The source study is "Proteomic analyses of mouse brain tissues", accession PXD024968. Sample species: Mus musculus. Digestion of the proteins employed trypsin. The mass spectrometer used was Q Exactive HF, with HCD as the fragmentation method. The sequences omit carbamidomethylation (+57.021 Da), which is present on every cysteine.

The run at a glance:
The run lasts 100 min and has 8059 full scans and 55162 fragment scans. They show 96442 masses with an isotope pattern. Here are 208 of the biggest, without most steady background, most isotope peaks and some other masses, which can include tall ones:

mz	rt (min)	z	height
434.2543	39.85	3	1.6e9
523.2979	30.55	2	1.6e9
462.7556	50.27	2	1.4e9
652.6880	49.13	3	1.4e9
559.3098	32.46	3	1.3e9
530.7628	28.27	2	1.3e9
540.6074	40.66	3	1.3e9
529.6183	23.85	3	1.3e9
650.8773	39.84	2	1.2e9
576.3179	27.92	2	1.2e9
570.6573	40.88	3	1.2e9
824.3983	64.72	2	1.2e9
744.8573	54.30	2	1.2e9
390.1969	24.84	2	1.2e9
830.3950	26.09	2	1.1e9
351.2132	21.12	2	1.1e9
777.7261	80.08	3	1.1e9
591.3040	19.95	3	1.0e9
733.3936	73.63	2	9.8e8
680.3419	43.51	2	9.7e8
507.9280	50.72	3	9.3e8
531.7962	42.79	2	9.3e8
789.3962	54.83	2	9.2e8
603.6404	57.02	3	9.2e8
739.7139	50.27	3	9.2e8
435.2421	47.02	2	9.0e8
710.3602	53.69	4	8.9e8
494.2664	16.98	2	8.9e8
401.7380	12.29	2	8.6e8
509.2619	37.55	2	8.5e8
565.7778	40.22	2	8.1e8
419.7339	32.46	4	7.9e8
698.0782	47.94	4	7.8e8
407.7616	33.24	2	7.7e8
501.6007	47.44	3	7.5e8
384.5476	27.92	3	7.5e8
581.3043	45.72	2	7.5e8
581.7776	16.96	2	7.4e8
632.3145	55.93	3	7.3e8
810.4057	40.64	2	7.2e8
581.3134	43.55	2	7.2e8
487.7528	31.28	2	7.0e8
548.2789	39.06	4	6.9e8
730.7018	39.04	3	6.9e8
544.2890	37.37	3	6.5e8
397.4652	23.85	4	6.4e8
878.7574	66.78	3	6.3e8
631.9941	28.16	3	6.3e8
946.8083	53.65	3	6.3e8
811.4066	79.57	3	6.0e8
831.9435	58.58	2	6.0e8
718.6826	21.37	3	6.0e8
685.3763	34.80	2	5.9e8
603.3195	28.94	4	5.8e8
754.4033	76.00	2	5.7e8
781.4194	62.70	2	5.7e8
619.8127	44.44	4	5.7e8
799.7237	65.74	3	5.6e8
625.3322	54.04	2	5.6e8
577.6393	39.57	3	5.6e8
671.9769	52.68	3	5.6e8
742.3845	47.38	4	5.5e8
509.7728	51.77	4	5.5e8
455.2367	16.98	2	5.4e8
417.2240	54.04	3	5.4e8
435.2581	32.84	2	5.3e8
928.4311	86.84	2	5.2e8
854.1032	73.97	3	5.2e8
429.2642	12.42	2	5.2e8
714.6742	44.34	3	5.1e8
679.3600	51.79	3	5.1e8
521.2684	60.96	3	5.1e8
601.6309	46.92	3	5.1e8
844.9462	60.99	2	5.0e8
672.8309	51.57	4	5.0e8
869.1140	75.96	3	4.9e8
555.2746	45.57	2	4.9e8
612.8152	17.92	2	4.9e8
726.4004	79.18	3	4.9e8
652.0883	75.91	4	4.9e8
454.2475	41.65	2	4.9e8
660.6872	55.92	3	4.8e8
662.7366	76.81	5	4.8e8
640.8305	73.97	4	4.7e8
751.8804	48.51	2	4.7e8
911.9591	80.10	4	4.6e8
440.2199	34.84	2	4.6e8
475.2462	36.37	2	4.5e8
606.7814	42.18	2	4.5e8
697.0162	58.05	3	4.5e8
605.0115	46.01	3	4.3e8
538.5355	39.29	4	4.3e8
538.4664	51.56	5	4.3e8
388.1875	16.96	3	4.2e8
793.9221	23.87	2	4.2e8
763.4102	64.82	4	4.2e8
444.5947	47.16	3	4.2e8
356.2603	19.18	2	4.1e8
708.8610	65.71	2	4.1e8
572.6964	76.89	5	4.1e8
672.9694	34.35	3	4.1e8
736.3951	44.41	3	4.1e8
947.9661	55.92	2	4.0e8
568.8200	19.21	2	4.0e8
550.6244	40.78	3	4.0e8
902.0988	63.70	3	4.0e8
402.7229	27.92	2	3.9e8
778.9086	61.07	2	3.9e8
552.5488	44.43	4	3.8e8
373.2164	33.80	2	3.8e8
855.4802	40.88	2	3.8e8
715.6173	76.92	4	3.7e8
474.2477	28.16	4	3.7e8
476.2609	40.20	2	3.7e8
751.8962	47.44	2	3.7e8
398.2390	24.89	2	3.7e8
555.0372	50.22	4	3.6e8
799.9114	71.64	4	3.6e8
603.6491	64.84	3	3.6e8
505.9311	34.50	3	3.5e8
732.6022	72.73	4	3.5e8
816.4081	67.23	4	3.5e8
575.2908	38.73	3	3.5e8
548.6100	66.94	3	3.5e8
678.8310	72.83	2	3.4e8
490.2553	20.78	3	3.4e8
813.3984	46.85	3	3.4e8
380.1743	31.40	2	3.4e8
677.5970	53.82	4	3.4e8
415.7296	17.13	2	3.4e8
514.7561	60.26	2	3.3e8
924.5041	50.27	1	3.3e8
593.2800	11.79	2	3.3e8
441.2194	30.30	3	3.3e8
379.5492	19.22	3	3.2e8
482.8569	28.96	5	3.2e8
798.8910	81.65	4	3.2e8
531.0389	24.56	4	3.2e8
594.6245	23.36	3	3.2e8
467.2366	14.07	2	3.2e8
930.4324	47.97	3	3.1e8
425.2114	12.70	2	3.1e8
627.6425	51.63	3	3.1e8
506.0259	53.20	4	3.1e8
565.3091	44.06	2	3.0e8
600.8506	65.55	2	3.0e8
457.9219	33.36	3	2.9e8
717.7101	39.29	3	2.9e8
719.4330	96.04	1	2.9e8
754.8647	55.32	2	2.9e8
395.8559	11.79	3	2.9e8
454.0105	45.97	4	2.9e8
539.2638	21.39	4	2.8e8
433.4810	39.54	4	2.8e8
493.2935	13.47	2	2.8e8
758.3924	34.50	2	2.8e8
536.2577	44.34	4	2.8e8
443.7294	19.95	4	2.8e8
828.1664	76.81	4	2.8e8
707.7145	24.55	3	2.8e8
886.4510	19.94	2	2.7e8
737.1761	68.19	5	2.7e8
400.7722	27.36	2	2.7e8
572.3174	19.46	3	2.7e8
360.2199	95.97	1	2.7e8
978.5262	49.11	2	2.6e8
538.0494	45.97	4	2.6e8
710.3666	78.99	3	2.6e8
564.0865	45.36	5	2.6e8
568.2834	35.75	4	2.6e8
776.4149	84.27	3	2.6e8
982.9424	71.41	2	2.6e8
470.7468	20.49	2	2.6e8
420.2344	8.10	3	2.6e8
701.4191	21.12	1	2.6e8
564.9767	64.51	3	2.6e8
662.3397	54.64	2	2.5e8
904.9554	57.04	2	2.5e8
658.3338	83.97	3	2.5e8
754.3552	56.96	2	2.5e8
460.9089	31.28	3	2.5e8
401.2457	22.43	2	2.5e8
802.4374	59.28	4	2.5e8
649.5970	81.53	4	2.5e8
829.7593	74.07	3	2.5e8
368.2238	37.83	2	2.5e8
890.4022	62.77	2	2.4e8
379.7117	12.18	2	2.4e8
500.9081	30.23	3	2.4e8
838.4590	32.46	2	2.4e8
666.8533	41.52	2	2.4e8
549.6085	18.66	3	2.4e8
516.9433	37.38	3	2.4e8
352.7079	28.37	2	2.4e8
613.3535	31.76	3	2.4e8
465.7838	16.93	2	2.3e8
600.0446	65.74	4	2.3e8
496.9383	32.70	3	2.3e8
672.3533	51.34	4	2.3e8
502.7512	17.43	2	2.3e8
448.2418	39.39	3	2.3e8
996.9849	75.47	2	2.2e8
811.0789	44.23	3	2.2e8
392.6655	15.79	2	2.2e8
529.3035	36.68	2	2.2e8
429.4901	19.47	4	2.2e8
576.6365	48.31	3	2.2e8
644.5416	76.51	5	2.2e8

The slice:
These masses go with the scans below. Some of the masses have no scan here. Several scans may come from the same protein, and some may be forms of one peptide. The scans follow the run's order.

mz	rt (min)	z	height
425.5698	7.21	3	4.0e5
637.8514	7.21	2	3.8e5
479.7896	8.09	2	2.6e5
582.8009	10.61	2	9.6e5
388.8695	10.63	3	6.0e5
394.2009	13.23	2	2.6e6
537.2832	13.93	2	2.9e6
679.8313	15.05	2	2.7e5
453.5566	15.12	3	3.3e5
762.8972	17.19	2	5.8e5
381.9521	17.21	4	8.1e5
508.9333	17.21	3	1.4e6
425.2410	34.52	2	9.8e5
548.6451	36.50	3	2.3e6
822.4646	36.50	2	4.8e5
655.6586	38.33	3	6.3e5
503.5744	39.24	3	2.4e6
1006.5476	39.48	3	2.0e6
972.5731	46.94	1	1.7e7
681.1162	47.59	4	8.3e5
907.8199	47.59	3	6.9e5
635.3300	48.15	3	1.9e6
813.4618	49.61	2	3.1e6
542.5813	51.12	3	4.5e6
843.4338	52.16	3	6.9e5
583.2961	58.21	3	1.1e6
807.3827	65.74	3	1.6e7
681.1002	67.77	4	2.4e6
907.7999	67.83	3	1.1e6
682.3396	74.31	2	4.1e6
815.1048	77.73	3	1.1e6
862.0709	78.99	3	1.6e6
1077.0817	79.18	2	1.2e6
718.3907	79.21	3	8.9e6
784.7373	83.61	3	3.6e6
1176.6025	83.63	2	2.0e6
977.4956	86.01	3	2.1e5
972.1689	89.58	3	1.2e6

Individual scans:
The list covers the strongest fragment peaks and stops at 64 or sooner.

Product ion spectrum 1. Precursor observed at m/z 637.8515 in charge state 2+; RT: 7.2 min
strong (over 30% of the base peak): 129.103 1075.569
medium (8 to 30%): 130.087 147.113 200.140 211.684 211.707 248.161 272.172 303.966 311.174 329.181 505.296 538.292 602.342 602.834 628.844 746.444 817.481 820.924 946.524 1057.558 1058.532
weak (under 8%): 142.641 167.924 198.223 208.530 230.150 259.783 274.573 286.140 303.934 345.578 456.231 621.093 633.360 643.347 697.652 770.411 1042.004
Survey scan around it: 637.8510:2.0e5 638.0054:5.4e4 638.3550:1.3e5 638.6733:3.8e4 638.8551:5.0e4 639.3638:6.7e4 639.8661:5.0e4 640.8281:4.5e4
Peptide: AKEEALQKETK (prob. 0.99)
From: Dystrophin (Dmd, P11531)
Peaks accounted for:
| m/z | ion |
|---|---|
| 129.10 | y1-H2O |
| 130.09 | y1-NH3 |
| 147.11 | y1 |
| 200.14 | b2 |
| 230.15 | y2-H2O |
| 248.16 | y2 |
| 311.17 | b3-H2O |
| 329.18 | b3 |
| 505.30 | y4 |
| 538.29 | y9++ |
| 602.34 | y10++ |
| 628.84 | parent-H2O++ |
| 633.36 | y5 |
| 746.44 | y6 |
| 770.41 | b7 |
| 817.48 | y7 |
| 946.52 | y8 |
| 1057.56 | y9-H2O |
| 1058.53 | y9-NH3 |
| 1075.57 | y9 |

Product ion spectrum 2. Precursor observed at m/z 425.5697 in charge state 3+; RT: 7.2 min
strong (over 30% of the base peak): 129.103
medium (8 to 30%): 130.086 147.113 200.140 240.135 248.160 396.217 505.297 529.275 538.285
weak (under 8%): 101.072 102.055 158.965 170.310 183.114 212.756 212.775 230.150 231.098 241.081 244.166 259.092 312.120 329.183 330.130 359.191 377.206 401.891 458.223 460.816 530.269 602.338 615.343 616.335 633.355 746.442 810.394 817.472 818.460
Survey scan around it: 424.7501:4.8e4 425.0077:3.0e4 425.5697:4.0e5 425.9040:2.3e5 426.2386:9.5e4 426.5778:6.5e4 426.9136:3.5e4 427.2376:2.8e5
Same neutral mass as scan 1, in a different charge state and at about the same time. The peaks in common include that scan's y1, y2, y4, y5, y6, y7, y9++ and y10++.
Peptide: AKEEALQKETK (prob. 0.99)
From: Dystrophin (Dmd, P11531)
Peaks accounted for:
| m/z | ion |
|---|---|
| 101.07 | Imm-Q |
| 102.06 | Imm-E |
| 129.10 | y1-H2O |
| 130.09 | y1-NH3 |
| 147.11 | y1 |
| 183.11 | b2-NH3 |
| 200.14 | b2 |
| 230.15 | y2-H2O |
| 231.10 | internal ET |
| 241.08 | internal EE-H2O |
| 248.16 | y2 |
| 259.09 | internal EE |
| 312.12 | internal EEA-H2O |
| 329.18 | b3 |
| 330.13 | internal EEA |
| 359.19 | y3-H2O |
| 377.21 | y3 |
| 401.89 | y10+++ |
| 458.22 | b4 |
| 505.30 | y4 |
| 529.28 | y9-H2O++ |
| 538.29 | y9++ |
| 602.34 | y10++ |
| 615.34 | y5-H2O |
| 616.34 | y5-NH3 |
| 633.36 | y5 |
| 746.44 | y6 |
| 817.47 | y7 |

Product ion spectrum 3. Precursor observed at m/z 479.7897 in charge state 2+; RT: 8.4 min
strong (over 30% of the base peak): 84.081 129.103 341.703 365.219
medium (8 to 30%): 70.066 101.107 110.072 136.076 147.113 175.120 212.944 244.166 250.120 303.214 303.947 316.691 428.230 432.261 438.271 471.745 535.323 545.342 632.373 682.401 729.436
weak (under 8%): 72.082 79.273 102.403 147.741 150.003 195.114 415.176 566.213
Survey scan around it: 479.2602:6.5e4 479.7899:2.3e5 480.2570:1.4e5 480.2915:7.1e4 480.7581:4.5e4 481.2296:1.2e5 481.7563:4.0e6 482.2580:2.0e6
Peptide: KTPPPPPPK (prob. 0.99)
From: Ryanodine receptor 1 (Ryr1, E9PZQ0) (or a close relative)
Peaks accounted for:
| m/z | ion |
|---|---|
| 70.07 | Imm-P |
| 84.08 | Imm-K-NH3 |
| 101.11 | a1 |
| 129.10 | y1-H2O |
| 147.11 | y1 |
| 244.17 | y2 |
| 316.69 | y6++ |
| 365.22 | y7++ |
| 438.27 | y4 |
| 535.32 | y5 |
| 632.37 | y6 |
| 729.44 | y7 |

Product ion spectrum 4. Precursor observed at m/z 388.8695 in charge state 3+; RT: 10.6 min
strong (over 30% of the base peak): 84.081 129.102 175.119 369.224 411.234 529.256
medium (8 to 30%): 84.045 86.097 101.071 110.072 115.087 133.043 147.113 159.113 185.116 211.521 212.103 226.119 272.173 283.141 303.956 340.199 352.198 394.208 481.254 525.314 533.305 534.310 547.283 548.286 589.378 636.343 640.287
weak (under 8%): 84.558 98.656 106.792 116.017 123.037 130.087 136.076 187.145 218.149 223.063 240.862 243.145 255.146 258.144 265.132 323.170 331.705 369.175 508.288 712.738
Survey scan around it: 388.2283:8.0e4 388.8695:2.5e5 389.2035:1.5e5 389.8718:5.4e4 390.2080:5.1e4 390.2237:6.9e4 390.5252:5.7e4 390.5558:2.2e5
Peptide: KNPAPQCPPR (prob. 0.99)
From: Ryanodine receptor 1 (Ryr1, E9PZQ0)
Peaks accounted for:
| m/z | ion |
|---|---|
| 84.05 | Imm-Q-NH3 |
| 84.08 | Imm-K-NH3 |
| 101.07 | Imm-Q |
| 133.04 | Imm-C(cam) |
| 175.12 | y1 |
| 185.12 | y3++ |
| 212.10 | internal NP |
| 226.12 | b2-NH3 |
| 243.15 | b2 |
| 255.15 | y2-NH3 |
| 265.13 | y4++ |
| 272.17 | y2 |
| 283.14 | internal NPA |
| 323.17 | b3-NH3 |
| 340.20 | b3 |
| 352.20 | y3-NH3 |
| 369.18 | y6-NH3++ |
| 369.22 | y3 |
| 394.21 | b4-NH3 |
| 411.23 | b4 |
| 508.29 | b5 |
| 529.26 | y4 |
| 636.34 | b6 |
| 640.29 | y5-NH3 |

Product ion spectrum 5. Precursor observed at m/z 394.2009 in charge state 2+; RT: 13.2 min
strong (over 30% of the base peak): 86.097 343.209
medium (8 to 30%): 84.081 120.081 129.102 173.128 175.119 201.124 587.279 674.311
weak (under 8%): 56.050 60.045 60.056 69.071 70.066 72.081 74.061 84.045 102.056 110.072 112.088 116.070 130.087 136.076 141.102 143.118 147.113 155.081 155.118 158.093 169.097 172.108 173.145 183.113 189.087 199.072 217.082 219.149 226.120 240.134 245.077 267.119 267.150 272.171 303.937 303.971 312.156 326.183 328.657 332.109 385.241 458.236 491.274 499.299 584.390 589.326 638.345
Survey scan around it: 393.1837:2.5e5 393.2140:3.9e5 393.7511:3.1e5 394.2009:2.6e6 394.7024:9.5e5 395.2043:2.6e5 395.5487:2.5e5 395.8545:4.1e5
Peptide: ISEDPAR (prob. 0.99)
From: Ryanodine receptor 1 (Ryr1, E9PZQ0)
Peaks accounted for:
| m/z | ion |
|---|---|
| 60.05 | Imm-S |
| 70.07 | Imm-P |
| 84.05 | Imm-E-H2O |
| 86.10 | Imm-L/I |
| 102.06 | Imm-E |
| 112.09 | Imm-R-NH3 |
| 141.10 | internal PA-CO |
| 158.09 | y1-NH3 |
| 169.10 | internal PA |
| 173.13 | a2 |
| 175.12 | y1 |
| 183.11 | b2-H2O |
| 189.09 | internal SE-CO |
| 199.07 | internal SE-H2O |
| 201.12 | b2 |
| 217.08 | internal SE |
| 245.08 | internal ED |
| 312.16 | b3-H2O |
| 326.18 | y3-NH3 |
| 328.66 | y6-H2O++ |
| 332.11 | internal SED |
| 343.21 | y3 |
| 458.24 | y4 |
| 587.28 | y5 |
| 674.31 | y6 |

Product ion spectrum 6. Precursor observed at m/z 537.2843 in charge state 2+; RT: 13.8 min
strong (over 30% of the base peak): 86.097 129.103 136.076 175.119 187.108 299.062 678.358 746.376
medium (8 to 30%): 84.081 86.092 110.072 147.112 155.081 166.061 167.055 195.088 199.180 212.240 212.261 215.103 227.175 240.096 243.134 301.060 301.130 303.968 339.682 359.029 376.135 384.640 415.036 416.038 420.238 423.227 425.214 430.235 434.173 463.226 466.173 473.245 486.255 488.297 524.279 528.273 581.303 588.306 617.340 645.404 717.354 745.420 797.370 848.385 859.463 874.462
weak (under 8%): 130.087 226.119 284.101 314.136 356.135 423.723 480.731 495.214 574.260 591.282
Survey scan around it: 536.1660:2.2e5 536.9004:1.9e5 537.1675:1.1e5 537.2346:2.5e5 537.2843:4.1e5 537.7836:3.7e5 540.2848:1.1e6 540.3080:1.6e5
Peptide: DVIEEQGKR (prob. 0.99)
From: Ryanodine receptor 1 (Ryr1, E9PZQ0)
Peaks accounted for:
| m/z | ion |
|---|---|
| 84.08 | Imm-K-NH3 |
| 86.10 | Imm-L/I |
| 175.12 | y1 |
| 187.11 | a2 |
| 215.10 | b2 |
| 430.24 | y7++ |
| 488.30 | y4 |
| 528.27 | parent-H2O++ |
| 617.34 | y5 |
| 746.38 | y6 |
| 859.46 | y7 |

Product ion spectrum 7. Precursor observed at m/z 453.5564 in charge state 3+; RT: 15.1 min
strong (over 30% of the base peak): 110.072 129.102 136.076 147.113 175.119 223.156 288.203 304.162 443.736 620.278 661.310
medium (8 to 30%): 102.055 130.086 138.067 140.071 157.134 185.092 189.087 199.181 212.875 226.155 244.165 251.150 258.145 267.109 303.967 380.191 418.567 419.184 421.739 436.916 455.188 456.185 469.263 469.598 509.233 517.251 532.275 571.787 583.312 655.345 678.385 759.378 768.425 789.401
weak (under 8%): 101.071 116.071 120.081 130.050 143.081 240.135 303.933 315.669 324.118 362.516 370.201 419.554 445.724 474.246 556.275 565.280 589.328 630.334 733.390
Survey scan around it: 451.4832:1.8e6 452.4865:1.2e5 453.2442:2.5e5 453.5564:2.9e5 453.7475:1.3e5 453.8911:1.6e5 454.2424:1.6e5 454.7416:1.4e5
Peptide: QTENPKELDER (prob. 0.99)
From: Dystrophin (Dmd, P11531)
Peaks accounted for:
| m/z | ion |
|---|---|
| 101.07 | a1 |
| 102.06 | Imm-E |
| 175.12 | y1 |
| 304.16 | y2 |
| 419.18 | y3 |
| 443.74 | y7++ |
| 455.19 | b4-H2O |
| 532.28 | y4 |
| 556.28 | y9-H2O++ |
| 565.28 | y9++ |
| 583.31 | internal PKELD |
| 661.31 | y5 |
| 789.40 | y6 |

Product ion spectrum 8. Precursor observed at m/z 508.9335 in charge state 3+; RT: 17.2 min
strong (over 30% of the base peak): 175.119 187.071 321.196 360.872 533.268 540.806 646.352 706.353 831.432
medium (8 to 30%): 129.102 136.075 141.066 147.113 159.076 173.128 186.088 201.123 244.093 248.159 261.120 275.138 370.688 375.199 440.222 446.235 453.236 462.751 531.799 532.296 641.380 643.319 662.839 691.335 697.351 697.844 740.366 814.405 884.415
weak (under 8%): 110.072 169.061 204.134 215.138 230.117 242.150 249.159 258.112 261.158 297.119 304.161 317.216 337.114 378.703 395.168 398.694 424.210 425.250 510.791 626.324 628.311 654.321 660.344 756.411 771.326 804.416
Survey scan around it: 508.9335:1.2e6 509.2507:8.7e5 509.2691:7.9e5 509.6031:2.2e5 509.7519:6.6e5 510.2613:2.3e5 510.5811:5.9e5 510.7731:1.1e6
Peptide: ISEDPARDGPGVRR (prob. 0.90)
From: Ryanodine receptor 1 (Ryr1, E9PZQ0)
Peaks accounted for:
| m/z | ion |
|---|---|
| 173.13 | a2 |
| 175.12 | y1 |
| 201.12 | b2 |
| 321.20 | y6++ |
| 378.70 | y7++ |
| 440.22 | internal DPAR |
| 531.80 | y10-H2O++ |
| 532.30 | y10-NH3++ |
| 540.81 | y10++ |
| 641.38 | y6 |
| 654.32 | y12-NH3++ |
| 662.84 | y12++ |
| 697.35 | y13-H2O++ |
| 697.84 | y13-NH3++ |
| 706.35 | y13++ |
| 756.41 | y7 |
| 884.42 | b8 |
Another precursor seems to contribute: GEGQLSAAER/2 at m/z 509.25, with b2 187.07, b3 244.09, y2 304.16, y3 375.20, y4 446.24, y5 533.27, y6 646.35, y8 831.43

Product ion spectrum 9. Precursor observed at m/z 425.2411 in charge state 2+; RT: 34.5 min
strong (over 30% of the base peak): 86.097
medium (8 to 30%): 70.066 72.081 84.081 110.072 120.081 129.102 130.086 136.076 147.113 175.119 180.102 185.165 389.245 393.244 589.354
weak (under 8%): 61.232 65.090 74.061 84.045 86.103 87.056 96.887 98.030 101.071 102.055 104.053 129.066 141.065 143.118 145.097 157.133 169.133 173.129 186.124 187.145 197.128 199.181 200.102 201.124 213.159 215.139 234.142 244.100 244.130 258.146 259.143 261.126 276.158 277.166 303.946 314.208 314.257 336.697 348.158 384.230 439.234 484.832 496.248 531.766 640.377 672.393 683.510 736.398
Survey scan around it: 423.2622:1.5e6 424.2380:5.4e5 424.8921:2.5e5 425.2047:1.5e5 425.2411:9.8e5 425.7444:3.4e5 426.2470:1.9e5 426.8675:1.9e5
Peptide: LM(ox)SLLEK (prob. 0.99)
From: Ryanodine receptor 1 (Ryr1, E9PZQ0)
Peaks accounted for:
| m/z | ion |
|---|---|
| 84.05 | Imm-E-H2O |
| 84.08 | Imm-K-NH3 |
| 86.10 | Imm-L/I |
| 102.06 | Imm-E |
| 104.05 | Imm-M |
| 129.10 | y1-H2O |
| 130.09 | y1-NH3 |
| 147.11 | y1 |
| 197.13 | b2-CH4SO |
| 258.15 | y2-H2O |
| 261.13 | b2 |
| 276.16 | y2 |
| 314.21 | internal SLL |
| 348.16 | b3 |
| 389.25 | y3 |
| 393.24 | parent-CH4SO++ |
| 589.35 | y5 |
| 672.39 | y6-CH4SO |
| 736.40 | y6 |

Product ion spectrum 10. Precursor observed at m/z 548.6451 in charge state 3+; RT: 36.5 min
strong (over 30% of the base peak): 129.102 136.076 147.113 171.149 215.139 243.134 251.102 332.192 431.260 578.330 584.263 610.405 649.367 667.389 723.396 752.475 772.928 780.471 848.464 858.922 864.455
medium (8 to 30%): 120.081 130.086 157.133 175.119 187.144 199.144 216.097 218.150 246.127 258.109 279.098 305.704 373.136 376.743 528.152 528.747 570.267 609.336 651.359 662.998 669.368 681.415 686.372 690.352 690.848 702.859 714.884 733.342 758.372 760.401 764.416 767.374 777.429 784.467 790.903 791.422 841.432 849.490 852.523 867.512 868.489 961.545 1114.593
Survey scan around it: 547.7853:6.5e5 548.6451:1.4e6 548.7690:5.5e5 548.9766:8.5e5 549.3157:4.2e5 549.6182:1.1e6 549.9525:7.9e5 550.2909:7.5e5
Peptide: VVTRGPGLSQAFVGQK (prob. 0.99)
From: Filamin-C (Flnc, Q8VHX6)
Peaks accounted for:
| m/z | ion |
|---|---|
| 120.08 | Imm-F |
| 129.10 | y1-H2O |
| 130.09 | y1-NH3 |
| 147.11 | y1 |
| 171.15 | a2 |
| 199.14 | b2 |
| 216.10 | internal SQ |
| 332.19 | y3 |
| 431.26 | y4 |
| 578.33 | y5 |
| 649.37 | y6 |
| 667.39 | b7 |
| 714.88 | y14-NH3++ |
| 723.40 | y14++ |
| 752.48 | a8 |
| 760.40 | y7-NH3 |
| 764.42 | y15-NH3++ |
| 772.93 | y15++ |
| 777.43 | y7 |
| 780.47 | b8 |
| 849.49 | b9-H2O |
| 864.46 | y8 |
| 867.51 | b9 |
| 1114.59 | y11-NH3 |

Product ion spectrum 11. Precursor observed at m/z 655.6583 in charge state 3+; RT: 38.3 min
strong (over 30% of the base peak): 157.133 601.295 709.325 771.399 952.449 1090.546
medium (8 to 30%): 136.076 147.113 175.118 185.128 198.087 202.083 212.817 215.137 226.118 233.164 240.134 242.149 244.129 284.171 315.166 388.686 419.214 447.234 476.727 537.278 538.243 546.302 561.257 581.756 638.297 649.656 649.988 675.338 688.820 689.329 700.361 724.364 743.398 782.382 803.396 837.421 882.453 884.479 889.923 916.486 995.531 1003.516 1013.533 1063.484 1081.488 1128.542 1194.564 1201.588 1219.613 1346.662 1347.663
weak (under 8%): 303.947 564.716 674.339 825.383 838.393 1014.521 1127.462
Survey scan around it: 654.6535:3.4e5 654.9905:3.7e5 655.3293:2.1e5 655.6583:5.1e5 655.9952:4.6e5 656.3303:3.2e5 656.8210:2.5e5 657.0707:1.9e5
Peptide: RDTVEVALEDKGDNTFR (prob. 0.99)
From: Filamin-C (Flnc, Q8VHX6)
Peaks accounted for:
| m/z | ion |
|---|---|
| 175.12 | y1 |
| 244.13 | internal DK |
| 419.21 | y7++ |
| 476.73 | y8++ |
| 537.28 | y4 |
| 601.30 | b5 |
| 649.66 | parent-H2O+++ |
| 649.99 | parent-NH3+++ |
| 700.36 | b6 |
| 709.33 | y6 |
| 771.40 | b7 |
| 837.42 | y7 |
| 884.48 | b8 |
| 952.45 | y8 |
| 1013.53 | b9 |
| 1063.48 | y9-H2O |
| 1081.49 | y9 |
| 1128.54 | b10 |
| 1194.56 | y10 |
| 1346.66 | y12-H2O |
| 1347.66 | y12-NH3 |
Another precursor seems to contribute: AIGSASEGAQSSLQEVYHK/3 at m/z 654.66, with y1 147.11, b2 185.13, b3 242.15, y2 284.17, y3 447.23, y4 546.30, y7 916.49, y8 1003.52, y9 1090.55

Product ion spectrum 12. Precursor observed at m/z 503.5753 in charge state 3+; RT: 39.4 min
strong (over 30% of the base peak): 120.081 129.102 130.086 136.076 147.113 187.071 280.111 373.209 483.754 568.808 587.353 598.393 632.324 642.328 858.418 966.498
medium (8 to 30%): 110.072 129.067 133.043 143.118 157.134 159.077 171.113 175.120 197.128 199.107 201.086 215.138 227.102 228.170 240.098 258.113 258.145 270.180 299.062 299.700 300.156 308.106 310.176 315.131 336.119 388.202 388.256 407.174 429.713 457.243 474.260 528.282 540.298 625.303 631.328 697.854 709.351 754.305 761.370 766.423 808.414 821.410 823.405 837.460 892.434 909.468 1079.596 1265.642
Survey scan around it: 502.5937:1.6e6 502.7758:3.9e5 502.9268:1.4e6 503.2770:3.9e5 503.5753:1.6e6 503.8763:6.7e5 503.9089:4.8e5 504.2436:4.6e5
Peptide: DAGEGGLSLAVEGPSK with a sodium ion in place of a proton (+21.982 Da); the site is not settled (prob. 0.40); else anything else (prob. 0.60)
From: Filamin-C (Flnc, Q8VHX6), if the peptide is right
Peaks accounted for:
| m/z | ion |
|---|---|
| 129.10 | y1-H2O |
| 130.09 | y1-NH3 |
| 147.11 | y1 |
| 159.08 | a2 |
| 187.07 | b2 |
| 540.30 | y11++ |
| 568.81 | y12++ |
| 709.35 | y7 |
| 892.43 | y9-NH3 |
| 909.47 | y9 |
| 1265.64 | y13 |

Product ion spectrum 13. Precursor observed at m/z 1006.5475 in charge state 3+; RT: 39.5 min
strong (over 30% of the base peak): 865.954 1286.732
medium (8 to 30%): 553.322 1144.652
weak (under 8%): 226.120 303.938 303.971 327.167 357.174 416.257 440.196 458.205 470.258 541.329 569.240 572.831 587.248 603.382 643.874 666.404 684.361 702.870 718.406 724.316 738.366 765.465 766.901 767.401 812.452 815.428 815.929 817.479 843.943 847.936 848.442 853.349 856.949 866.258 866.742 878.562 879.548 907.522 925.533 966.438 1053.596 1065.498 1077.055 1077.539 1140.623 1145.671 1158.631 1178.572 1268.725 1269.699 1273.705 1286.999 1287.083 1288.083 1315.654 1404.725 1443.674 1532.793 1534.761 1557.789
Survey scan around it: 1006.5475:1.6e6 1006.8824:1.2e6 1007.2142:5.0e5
Peptide: no reliable match

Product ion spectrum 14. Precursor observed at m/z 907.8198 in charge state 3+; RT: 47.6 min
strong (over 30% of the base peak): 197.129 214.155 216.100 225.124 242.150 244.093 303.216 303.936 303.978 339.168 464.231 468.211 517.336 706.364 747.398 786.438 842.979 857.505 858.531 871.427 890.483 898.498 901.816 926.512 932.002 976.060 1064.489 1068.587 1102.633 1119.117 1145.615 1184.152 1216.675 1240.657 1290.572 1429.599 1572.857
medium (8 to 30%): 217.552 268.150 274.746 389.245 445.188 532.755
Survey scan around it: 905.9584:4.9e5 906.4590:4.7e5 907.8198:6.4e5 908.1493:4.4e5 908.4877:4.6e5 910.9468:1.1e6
Peptide: QLNETGGAVLVSAPIRPEEQDKLEK (prob. 0.90)
From: Dystrophin (Dmd, P11531)
Peaks accounted for:
| m/z | ion |
|---|---|
| 214.16 | a2 |
| 216.10 | internal TGG |
| 225.12 | b2-NH3 |
| 242.15 | b2 |
| 339.17 | b3-NH3 |
| 389.25 | y3 |
| 468.21 | b4-NH3 |
| 517.34 | y4 |
| 901.82 | parent-H2O+++ |
| 926.51 | y16++ |
| 976.06 | y17++ |
| 1068.59 | y20++ |
| 1119.12 | y21++ |
| 1240.66 | b13 |

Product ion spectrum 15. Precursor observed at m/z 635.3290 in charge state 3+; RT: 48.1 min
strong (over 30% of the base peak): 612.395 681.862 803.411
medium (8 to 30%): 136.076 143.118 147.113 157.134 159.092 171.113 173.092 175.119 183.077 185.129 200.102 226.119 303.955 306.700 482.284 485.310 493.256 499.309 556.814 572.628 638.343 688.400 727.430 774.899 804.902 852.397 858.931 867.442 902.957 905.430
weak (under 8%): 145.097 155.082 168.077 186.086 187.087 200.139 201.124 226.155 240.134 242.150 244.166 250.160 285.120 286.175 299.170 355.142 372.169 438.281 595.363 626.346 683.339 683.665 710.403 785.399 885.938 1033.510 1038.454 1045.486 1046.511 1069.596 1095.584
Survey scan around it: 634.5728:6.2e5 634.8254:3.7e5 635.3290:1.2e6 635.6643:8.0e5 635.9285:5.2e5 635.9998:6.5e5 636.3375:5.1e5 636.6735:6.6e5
Peptide: VAQGWSYSAVQDIPARR (prob. 0.99)
From: Ryanodine receptor 1 (Ryr1, E9PZQ0)
Peaks accounted for:
| m/z | ion |
|---|---|
| 136.08 | Imm-Y |
| 143.12 | a2 |
| 159.09 | Imm-W |
| 171.11 | b2 |
| 175.12 | y1 |
| 186.09 | internal QG |
| 200.10 | internal AQ |
| 250.16 | y4++ |
| 299.17 | b3 |
| 306.70 | y5++ |
| 372.17 | internal QGW |
| 438.28 | internal IPAR |
| 482.28 | y4-NH3 |
| 499.31 | y4 |
| 556.81 | y10++ |
| 595.36 | y5-NH3 |
| 612.40 | y5 |
| 638.34 | y11++ |
| 681.86 | y12++ |
| 710.40 | y6-NH3 |
| 727.43 | y6 |
| 774.90 | y13++ |
| 803.41 | y14++ |
| 858.93 | y15-NH3++ |
| 867.44 | y15++ |
| 902.96 | y16++ |
| 1095.58 | y10-NH3 |

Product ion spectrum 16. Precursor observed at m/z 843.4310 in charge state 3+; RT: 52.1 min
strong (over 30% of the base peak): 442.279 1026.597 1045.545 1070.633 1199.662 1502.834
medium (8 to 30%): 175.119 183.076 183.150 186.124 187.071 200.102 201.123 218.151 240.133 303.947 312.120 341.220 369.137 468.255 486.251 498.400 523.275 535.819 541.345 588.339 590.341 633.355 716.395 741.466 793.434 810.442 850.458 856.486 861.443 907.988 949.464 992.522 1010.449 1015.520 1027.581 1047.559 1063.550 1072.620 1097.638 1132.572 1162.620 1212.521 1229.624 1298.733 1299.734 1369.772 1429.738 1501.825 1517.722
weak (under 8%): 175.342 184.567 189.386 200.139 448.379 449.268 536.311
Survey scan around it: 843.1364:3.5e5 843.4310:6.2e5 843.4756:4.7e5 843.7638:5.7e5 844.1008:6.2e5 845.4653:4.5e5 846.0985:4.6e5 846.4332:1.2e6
Peptide: QAEGLSENGAAMAVEPTQIQLSKR (prob. 0.90)
From: Dystrophin (Dmd, P11531)
Peaks accounted for:
| m/z | ion |
|---|---|
| 175.12 | y1 |
| 183.08 | b2-NH3 |
| 200.10 | b2 |
| 312.12 | b3-NH3 |
| 369.14 | b4-NH3 |
| 535.82 | y9++ |
| 850.46 | y16++ |
| 1010.45 | b11-H2O |
| 1015.52 | y19++ |
| 1063.55 | y20-NH3++ |
| 1070.63 | y9 |
| 1199.66 | y10 |
| 1212.52 | b13-H2O |
| 1298.73 | y11 |
| 1299.73 | y11 M+1 |
| 1369.77 | y12 |

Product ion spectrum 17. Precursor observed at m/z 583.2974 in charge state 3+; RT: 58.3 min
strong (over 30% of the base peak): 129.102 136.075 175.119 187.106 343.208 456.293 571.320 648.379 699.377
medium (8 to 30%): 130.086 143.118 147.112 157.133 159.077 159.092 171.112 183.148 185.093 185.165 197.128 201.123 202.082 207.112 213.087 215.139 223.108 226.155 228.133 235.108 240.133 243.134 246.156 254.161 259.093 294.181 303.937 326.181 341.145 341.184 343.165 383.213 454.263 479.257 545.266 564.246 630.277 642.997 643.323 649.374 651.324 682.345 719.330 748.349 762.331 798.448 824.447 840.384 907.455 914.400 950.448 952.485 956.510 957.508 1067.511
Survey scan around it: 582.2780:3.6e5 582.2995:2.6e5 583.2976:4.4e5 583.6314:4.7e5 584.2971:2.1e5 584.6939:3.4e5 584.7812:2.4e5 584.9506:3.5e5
Relative to scan 15, the neutral mass is about 156.09 Da lighter. Shared peaks include scan 15's b2 and y1. Moved by the same mass: scan 15's y4 to 343.21 (y3 here), y5 to 456.29 (y4 here).
Peptide: VAQGWSYSAVQDIPAR (prob. 0.99)
From: Ryanodine receptor 1 (Ryr1, E9PZQ0)
Peaks accounted for:
| m/z | ion |
|---|---|
| 136.08 | Imm-Y |
| 143.12 | a2 |
| 159.08 | internal SA |
| 159.09 | Imm-W |
| 171.11 | b2 |
| 175.12 | y1 |
| 228.13 | internal VQ |
| 246.16 | y2 |
| 326.18 | y3-NH3 |
| 341.18 | y6-H2O++ |
| 343.21 | y3 |
| 456.29 | y4 |
| 571.32 | y5 |
| 682.35 | y6-NH3 |
| 699.38 | y6 |
| 798.45 | y7 |
| 956.51 | y9 |

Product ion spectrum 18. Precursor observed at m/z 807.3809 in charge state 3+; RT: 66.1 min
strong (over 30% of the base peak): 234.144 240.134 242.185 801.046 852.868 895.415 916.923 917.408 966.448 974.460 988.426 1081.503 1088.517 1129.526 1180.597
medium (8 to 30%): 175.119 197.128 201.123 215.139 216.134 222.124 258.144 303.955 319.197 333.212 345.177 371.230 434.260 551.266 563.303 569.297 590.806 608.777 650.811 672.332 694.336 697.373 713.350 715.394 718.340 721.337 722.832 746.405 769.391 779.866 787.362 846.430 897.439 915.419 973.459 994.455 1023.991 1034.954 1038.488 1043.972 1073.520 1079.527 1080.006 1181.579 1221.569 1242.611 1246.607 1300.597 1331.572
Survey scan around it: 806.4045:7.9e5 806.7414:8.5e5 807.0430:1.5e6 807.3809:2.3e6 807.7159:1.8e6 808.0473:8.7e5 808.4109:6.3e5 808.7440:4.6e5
Peptide: unassigned

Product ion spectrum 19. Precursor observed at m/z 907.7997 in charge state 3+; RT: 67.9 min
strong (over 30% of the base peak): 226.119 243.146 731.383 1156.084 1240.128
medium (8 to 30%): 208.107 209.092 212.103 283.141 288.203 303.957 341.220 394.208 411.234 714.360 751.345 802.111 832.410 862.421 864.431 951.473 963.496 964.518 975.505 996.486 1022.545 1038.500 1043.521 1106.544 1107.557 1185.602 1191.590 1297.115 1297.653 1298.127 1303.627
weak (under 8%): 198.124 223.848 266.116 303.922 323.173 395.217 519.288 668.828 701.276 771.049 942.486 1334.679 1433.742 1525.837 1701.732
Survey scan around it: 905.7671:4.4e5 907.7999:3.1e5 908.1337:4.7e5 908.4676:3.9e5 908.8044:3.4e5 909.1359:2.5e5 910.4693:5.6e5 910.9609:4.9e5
Compared with scan 4, this peptide measures about 1556.79 Da heavier. The peaks in common include scan 4's b2 and b4. Moved by the same mass, divided by the ion's charge: that scan's y3++ to 963.50 (y16++ here), y4++ to 1043.52 (y17++ here).
Peptide: KNPAPQCPPRLEVQMLMPVSWSR (prob. 0.90)
From: Ryanodine receptor 1 (Ryr1, E9PZQ0)
Peaks accounted for:
| m/z | ion |
|---|---|
| 212.10 | internal NP |
| 226.12 | b2-NH3 |
| 243.15 | b2 |
| 283.14 | internal NPA |
| 323.17 | b3-NH3 |
| 394.21 | b4-NH3 |
| 411.23 | b4 |
| 714.36 | y6-NH3 |
| 731.38 | y6 |
| 862.42 | y7 |
| 963.50 | y16++ |
| 975.51 | y8 |
| 1043.52 | y17++ |
| 1106.54 | y9 |
| 1107.56 | y18++ |
| 1156.08 | y19++ |
| 1191.59 | y20++ |
| 1240.13 | y21++ |

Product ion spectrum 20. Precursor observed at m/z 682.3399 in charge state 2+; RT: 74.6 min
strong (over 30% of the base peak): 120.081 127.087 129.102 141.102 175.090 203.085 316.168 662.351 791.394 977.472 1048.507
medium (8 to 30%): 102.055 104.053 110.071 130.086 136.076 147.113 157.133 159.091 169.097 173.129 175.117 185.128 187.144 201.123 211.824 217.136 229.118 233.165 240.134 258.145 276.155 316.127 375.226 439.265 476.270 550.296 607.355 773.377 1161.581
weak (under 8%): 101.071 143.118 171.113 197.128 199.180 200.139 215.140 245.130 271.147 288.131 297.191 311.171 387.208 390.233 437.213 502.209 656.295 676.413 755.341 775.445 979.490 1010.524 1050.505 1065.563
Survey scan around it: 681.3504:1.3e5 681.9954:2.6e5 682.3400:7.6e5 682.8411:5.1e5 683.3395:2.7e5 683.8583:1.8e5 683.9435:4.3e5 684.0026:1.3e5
Peptide: AMIAWEWTVEK (prob. 0.99)
From: Ryanodine receptor 1 (Ryr1, E9PZQ0)
Peaks accounted for:
| m/z | ion |
|---|---|
| 102.06 | Imm-E |
| 104.05 | Imm-M |
| 129.10 | y1-H2O |
| 130.09 | y1-NH3 |
| 147.11 | y1 |
| 157.13 | internal IA-CO |
| 159.09 | Imm-W |
| 173.13 | internal TV-CO |
| 175.09 | a2 |
| 185.13 | internal IA |
| 201.12 | internal TV |
| 203.09 | b2 |
| 217.14 | internal MI-CO |
| 229.12 | internal VE |
| 245.13 | internal MI |
| 258.15 | y2-H2O |
| 276.16 | y2 |
| 316.13 | internal WE |
| 316.17 | b3 |
| 375.23 | y3 |
| 387.21 | b4 |
| 476.27 | y4 |
| 502.21 | internal WEW |
| 662.35 | y5 |
| 773.38 | y6-H2O |
| 791.39 | y6 |
| 977.47 | y7 |
| 1048.51 | y8 |
| 1161.58 | y9 |

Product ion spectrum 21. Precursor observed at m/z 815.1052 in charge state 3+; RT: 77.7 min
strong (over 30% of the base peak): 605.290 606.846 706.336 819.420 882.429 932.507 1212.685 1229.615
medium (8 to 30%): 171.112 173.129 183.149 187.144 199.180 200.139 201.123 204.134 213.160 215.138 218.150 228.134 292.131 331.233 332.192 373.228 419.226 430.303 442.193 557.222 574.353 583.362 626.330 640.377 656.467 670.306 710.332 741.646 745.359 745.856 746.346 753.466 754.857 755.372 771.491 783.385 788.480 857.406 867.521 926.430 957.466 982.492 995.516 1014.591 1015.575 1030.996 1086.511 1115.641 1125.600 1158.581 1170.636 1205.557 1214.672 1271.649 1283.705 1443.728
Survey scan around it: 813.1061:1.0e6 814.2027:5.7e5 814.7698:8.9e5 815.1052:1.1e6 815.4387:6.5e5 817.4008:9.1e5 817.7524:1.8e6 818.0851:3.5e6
Peptide: KMLPIGLNMCAPTDQDLIVLAK isolated at M+2 (prob. 0.99)
From: Ryanodine receptor 1 (Ryr1, E9PZQ0)
Peaks accounted for:
| m/z | ion |
|---|---|
| 200.14 | y2-H2O |
| 201.12 | y2-NH3 |
| 218.15 | y2 |
| 331.23 | y3 |
| 373.23 | b3 |
| 430.30 | y4 |
| 442.19 | internal PTDQ |
| 557.22 | internal PTDQD |
| 583.36 | b5 |
| 606.85 | y11++ |
| 626.33 | internal PIGLNM |
| 640.38 | b6 |
| 656.47 | y6 |
| 670.31 | internal PTDQDL |
| 753.47 | b7 |
| 771.49 | y7 |
| 867.52 | b8 |
| 1014.59 | y9 |
| 1115.64 | y10 |
| 1158.58 | b10 |
| 1212.69 | y11 |
| 1229.62 | b11 |
| 1283.71 | y12 |
| 1443.73 | y13 |

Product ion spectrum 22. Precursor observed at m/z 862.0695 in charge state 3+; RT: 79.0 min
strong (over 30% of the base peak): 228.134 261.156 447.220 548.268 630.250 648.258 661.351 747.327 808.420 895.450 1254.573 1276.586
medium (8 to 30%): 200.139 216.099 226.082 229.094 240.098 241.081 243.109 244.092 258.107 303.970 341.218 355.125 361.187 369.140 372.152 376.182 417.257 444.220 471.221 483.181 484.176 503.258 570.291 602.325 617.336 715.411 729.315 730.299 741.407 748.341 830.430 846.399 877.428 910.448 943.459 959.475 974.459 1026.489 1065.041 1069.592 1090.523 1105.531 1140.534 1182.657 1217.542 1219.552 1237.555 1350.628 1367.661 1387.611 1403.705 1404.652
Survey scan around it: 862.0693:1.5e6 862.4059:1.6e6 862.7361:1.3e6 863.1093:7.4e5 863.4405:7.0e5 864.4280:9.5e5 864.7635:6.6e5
Peptide: EEQNFVVQNEINNMSFLTADNK (prob. 0.98)
From: Ryanodine receptor 1 (Ryr1, E9PZQ0)
Peaks accounted for:
| m/z | ion |
|---|---|
| 200.14 | internal VQ-CO |
| 216.10 | internal NE-CO |
| 226.08 | internal NE-H2O |
| 228.13 | internal VQ |
| 229.09 | internal NN |
| 240.10 | internal EQ-H2O |
| 241.08 | b2-H2O |
| 243.11 | internal QN |
| 244.09 | internal NE |
| 258.11 | internal EQ |
| 261.16 | y2 |
| 361.19 | internal NFV |
| 369.14 | b3-H2O |
| 372.15 | internal EQN |
| 376.18 | y3 |
| 447.22 | y4 |
| 471.22 | internal VQNE |
| 483.18 | b4-H2O |
| 548.27 | y5 |
| 630.25 | b5-H2O |
| 648.26 | b5 |
| 661.35 | y6 |
| 729.32 | b6-H2O |
| 730.30 | b6-NH3 |
| 747.33 | b6 |
| 808.42 | y7 |
| 846.40 | b7 |
| 895.45 | y8 |
| 974.46 | b8 |
| 1026.49 | y9 |
| 1090.52 | y19-H2O++ |
| 1140.53 | y10 |
| 1217.54 | b10 |
| 1237.56 | y11-NH3 |
| 1254.57 | y11 |
| 1350.63 | y12-NH3 |
| 1367.66 | y12 |

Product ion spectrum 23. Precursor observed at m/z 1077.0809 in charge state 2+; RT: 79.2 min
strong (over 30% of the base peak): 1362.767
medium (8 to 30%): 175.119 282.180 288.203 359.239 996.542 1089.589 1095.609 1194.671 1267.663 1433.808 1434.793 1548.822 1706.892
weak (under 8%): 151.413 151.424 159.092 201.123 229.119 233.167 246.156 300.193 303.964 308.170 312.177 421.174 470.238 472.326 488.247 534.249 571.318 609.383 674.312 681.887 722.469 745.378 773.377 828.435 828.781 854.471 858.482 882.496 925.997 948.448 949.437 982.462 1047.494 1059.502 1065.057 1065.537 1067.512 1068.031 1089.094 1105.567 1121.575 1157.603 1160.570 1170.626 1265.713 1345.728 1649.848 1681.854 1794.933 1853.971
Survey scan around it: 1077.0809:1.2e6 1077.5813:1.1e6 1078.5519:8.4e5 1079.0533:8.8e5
Peptide: VSLFGTDAPAVVNCLHILAR (prob. 0.99)
From: Ryanodine receptor 1 (Ryr1, E9PZQ0)
Peaks accounted for:
| m/z | ion |
|---|---|
| 175.12 | y1 |
| 201.12 | internal SL |
| 246.16 | y2 |
| 282.18 | b3-H2O |
| 300.19 | b3 |
| 359.24 | y3 |
| 421.17 | internal FGTD |
| 472.33 | y4 |
| 609.38 | y5 |
| 681.89 | y12++ |
| 722.47 | y6 |
| 773.38 | b8-H2O |
| 882.50 | y7 |
| 996.54 | y8 |
| 1095.61 | y9 |
| 1157.60 | b12 |
| 1194.67 | y10 |
| 1265.71 | y11 |
| 1345.73 | y12-NH3 |
| 1362.77 | y12 |
| 1433.81 | y13 |
| 1548.82 | y14 |
| 1681.85 | b16 |
| 1706.89 | y16 |
| 1794.93 | b17 |
| 1853.97 | y17 |

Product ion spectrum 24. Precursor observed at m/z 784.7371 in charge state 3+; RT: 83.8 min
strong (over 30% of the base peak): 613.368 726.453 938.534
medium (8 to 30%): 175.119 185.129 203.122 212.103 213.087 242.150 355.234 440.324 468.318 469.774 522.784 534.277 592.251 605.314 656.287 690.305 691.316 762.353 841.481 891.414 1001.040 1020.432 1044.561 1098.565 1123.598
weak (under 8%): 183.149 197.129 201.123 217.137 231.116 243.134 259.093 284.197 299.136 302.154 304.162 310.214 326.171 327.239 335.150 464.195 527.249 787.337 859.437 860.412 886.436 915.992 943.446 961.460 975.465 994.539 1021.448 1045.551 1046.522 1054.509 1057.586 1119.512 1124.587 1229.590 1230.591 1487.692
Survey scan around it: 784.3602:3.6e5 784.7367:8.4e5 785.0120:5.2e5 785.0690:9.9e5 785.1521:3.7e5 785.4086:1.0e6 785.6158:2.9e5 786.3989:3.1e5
Peptide: AILGLPNSVEEMCPDIPVLER (prob. 0.98)
From: Ryanodine receptor 1 (Ryr1, E9PZQ0)
Peaks accounted for:
| m/z | ion |
|---|---|
| 175.12 | y1 |
| 185.13 | b2 |
| 197.13 | internal PV |
| 212.10 | internal PN |
| 213.09 | internal PD |
| 243.13 | internal LE |
| 259.09 | internal EE |
| 284.20 | internal ILG |
| 299.14 | internal PNS |
| 304.16 | y2 |
| 310.21 | internal IPV |
| 326.17 | internal PDI |
| 327.24 | a4 |
| 355.23 | b4 |
| 440.32 | a5 |
| 468.32 | b5 |
| 469.77 | y8++ |
| 527.25 | internal PNSVE |
| 613.37 | y5 |
| 656.29 | internal PNSVEE |
| 726.45 | y6 |
| 841.48 | y7 |
| 938.53 | y8 |
| 1098.57 | y9 |
| 1123.60 | b11 |
| 1229.59 | y10 |
| 1230.59 | y10 M+1 |
| 1487.69 | y12 |
Another precursor seems to contribute: MDADLSQLQTEVEEAVQECR/3 at m/z 784.36, with y2 335.15, y3 464.20, y4 592.25, y5 691.32, y6 762.35, y9 1119.51

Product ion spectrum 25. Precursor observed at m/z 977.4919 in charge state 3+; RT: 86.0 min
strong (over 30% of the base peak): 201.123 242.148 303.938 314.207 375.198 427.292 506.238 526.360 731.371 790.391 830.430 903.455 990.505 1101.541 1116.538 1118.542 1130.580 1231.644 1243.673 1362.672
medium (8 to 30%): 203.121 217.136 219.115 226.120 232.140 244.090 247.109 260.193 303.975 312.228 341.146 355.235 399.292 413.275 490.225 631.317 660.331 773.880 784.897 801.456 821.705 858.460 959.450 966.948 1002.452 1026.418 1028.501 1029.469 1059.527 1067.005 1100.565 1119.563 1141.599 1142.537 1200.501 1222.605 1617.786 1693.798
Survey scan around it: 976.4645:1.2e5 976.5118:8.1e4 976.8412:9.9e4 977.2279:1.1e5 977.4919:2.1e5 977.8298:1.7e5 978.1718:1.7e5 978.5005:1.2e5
Peptide: SLLIVQM(ox)GPQEENLMIQSIGNIMNNK (prob. 0.90)
From: Ryanodine receptor 1 (Ryr1, E9PZQ0)
Peaks accounted for:
| m/z | ion |
|---|---|
| 201.12 | b2 |
| 226.12 | internal PQ |
| 242.15 | internal IQ |
| 244.09 | internal EN |
| 314.21 | b3 |
| 375.20 | y3 |
| 427.29 | b4 |
| 506.24 | y4 |
| 526.36 | b5 |
| 790.39 | y7 |
| 801.46 | b7 |
| 990.51 | y9 |
| 1028.50 | y18-NH3++ |
| 1100.57 | y10-H2O |
| 1101.54 | y10-NH3 |
| 1231.64 | y11 |
| 1362.67 | y12 |

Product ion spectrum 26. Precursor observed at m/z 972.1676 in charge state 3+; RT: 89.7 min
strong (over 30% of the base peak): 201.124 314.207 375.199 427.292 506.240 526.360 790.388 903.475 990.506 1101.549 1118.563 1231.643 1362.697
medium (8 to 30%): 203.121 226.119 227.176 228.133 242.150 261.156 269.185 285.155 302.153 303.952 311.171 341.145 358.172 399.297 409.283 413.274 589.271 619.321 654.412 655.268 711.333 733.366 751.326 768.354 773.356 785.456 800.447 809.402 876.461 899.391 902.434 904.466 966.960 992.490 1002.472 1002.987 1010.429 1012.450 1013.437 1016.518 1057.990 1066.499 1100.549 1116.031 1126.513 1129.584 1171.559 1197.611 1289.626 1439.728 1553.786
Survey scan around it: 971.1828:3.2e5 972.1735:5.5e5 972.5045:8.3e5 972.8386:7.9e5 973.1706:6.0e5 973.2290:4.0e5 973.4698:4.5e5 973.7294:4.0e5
Relative to scan 25, this peptide measures about 15.97 Da lighter. The peaks in common include scan 25's b4, b5, y3, y4, y7, y9, y11 and y12.
Peptide: SLLIVQMGPQEENLMIQSIGNIMNNK (prob. 0.99)
From: Ryanodine receptor 1 (Ryr1, E9PZQ0)
Peaks accounted for:
| m/z | ion |
|---|---|
| 201.12 | b2 |
| 226.12 | internal PQ |
| 227.18 | internal LL |
| 228.13 | internal VQ |
| 242.15 | internal IQ |
| 261.16 | y2 |
| 285.16 | internal IGN |
| 314.21 | b3 |
| 358.17 | y3-NH3 |
| 375.20 | y3 |
| 399.30 | a4 |
| 409.28 | b4-H2O |
| 427.29 | b4 |
| 506.24 | y4 |
| 526.36 | b5 |
| 619.32 | y5 |
| 654.41 | b6 |
| 711.33 | internal PQEENL |
| 733.37 | y6 |
| 773.36 | y7-NH3 |
| 785.46 | b7 |
| 790.39 | y7 |
| 903.48 | y8 |
| 990.51 | y9 |
| 1100.55 | y10-H2O |
| 1118.56 | y10 |
| 1231.64 | y11 |
| 1362.70 | y12 |
| 1439.73 | b13 |

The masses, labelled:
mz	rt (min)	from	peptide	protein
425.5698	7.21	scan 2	AKEEALQKETK	Dmd
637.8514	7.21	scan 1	AKEEALQKETK	Dmd
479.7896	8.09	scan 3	KTPPPPPPK	Ryr1 (or a close relative)
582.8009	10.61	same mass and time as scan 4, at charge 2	KNPAPQCPPR	Ryr1
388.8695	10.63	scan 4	KNPAPQCPPR	Ryr1
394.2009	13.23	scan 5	ISEDPAR	Ryr1
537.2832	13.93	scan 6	DVIEEQGKR	Ryr1
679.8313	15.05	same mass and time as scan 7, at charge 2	QTENPKELDER	Dmd
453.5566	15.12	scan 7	QTENPKELDER	Dmd
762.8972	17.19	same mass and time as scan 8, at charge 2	ISEDPARDGPGVRR	Ryr1
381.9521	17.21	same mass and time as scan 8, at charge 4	ISEDPARDGPGVRR	Ryr1
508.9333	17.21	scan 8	ISEDPARDGPGVRR	Ryr1
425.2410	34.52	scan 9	LM(ox)SLLEK	Ryr1
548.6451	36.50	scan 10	VVTRGPGLSQAFVGQK	Flnc
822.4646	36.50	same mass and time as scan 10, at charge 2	VVTRGPGLSQAFVGQK	Flnc
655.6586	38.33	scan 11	RDTVEVALEDKGDNTFR	Flnc
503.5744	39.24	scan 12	DAGEGGLSLAVEGPSK + a sodium ion in place of a proton (+21.982 Da) (site open) (only a guess)	Flnc, if the peptide is right
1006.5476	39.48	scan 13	unassigned	-
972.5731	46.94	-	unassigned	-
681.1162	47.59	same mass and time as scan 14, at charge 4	QLNETGGAVLVSAPIRPEEQDKLEK	Dmd
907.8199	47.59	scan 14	QLNETGGAVLVSAPIRPEEQDKLEK	Dmd
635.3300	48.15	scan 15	VAQGWSYSAVQDIPARR	Ryr1
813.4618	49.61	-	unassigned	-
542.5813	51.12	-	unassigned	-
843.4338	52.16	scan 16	QAEGLSENGAAMAVEPTQIQLSKR	Dmd
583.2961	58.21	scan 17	VAQGWSYSAVQDIPAR	Ryr1
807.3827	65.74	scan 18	unassigned	-
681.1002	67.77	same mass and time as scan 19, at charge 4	KNPAPQCPPRLEVQMLMPVSWSR	Ryr1
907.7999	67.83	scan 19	KNPAPQCPPRLEVQMLMPVSWSR	Ryr1
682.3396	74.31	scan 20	AMIAWEWTVEK	Ryr1
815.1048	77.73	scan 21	KMLPIGLNMCAPTDQDLIVLAK isolated at M+2	Ryr1
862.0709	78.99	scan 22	EEQNFVVQNEINNMSFLTADNK	Ryr1
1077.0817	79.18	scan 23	VSLFGTDAPAVVNCLHILAR	Ryr1
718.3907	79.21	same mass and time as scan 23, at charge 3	VSLFGTDAPAVVNCLHILAR	Ryr1
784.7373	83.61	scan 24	AILGLPNSVEEMCPDIPVLER	Ryr1
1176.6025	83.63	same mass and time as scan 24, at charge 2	AILGLPNSVEEMCPDIPVLER	Ryr1
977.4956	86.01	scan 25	SLLIVQM(ox)GPQEENLMIQSIGNIMNNK	Ryr1
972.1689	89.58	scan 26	SLLIVQMGPQEENLMIQSIGNIMNNK	Ryr1

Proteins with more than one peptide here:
- Scans 1, 2, 7, 14 and 16: 4 peptides of Dystrophin (Dmd, P11531). These scans cover residues 1205-1215, 1536-1546, 1934-1957 and 2269-2293 of its 3678 residues.
- Scans 3, 4, 5, 6, 8, 9, 15, 17, 19, 20, 21, 22, 23, 24, 25 and 26: 15 peptides of Ryanodine receptor 1 (Ryr1, E9PZQ0). These scans cover residues 1002-1018, 1586-1608, 2064-2070, 2165-2190, 2387-2400, 2816-2826, 3055-3074, 3229-3249, 3455-3476, 3517-3538, 3944-3952 and 4518-4526 of its 5035 residues. 1 of the peptides could also come from a close relative.
- Scans 10 and 11: 2 peptides of Filamin-C (Flnc, Q8VHX6). These scans cover residues 422-438 and 2639-2654 of its 2726 residues. Scan 12 may belong here too.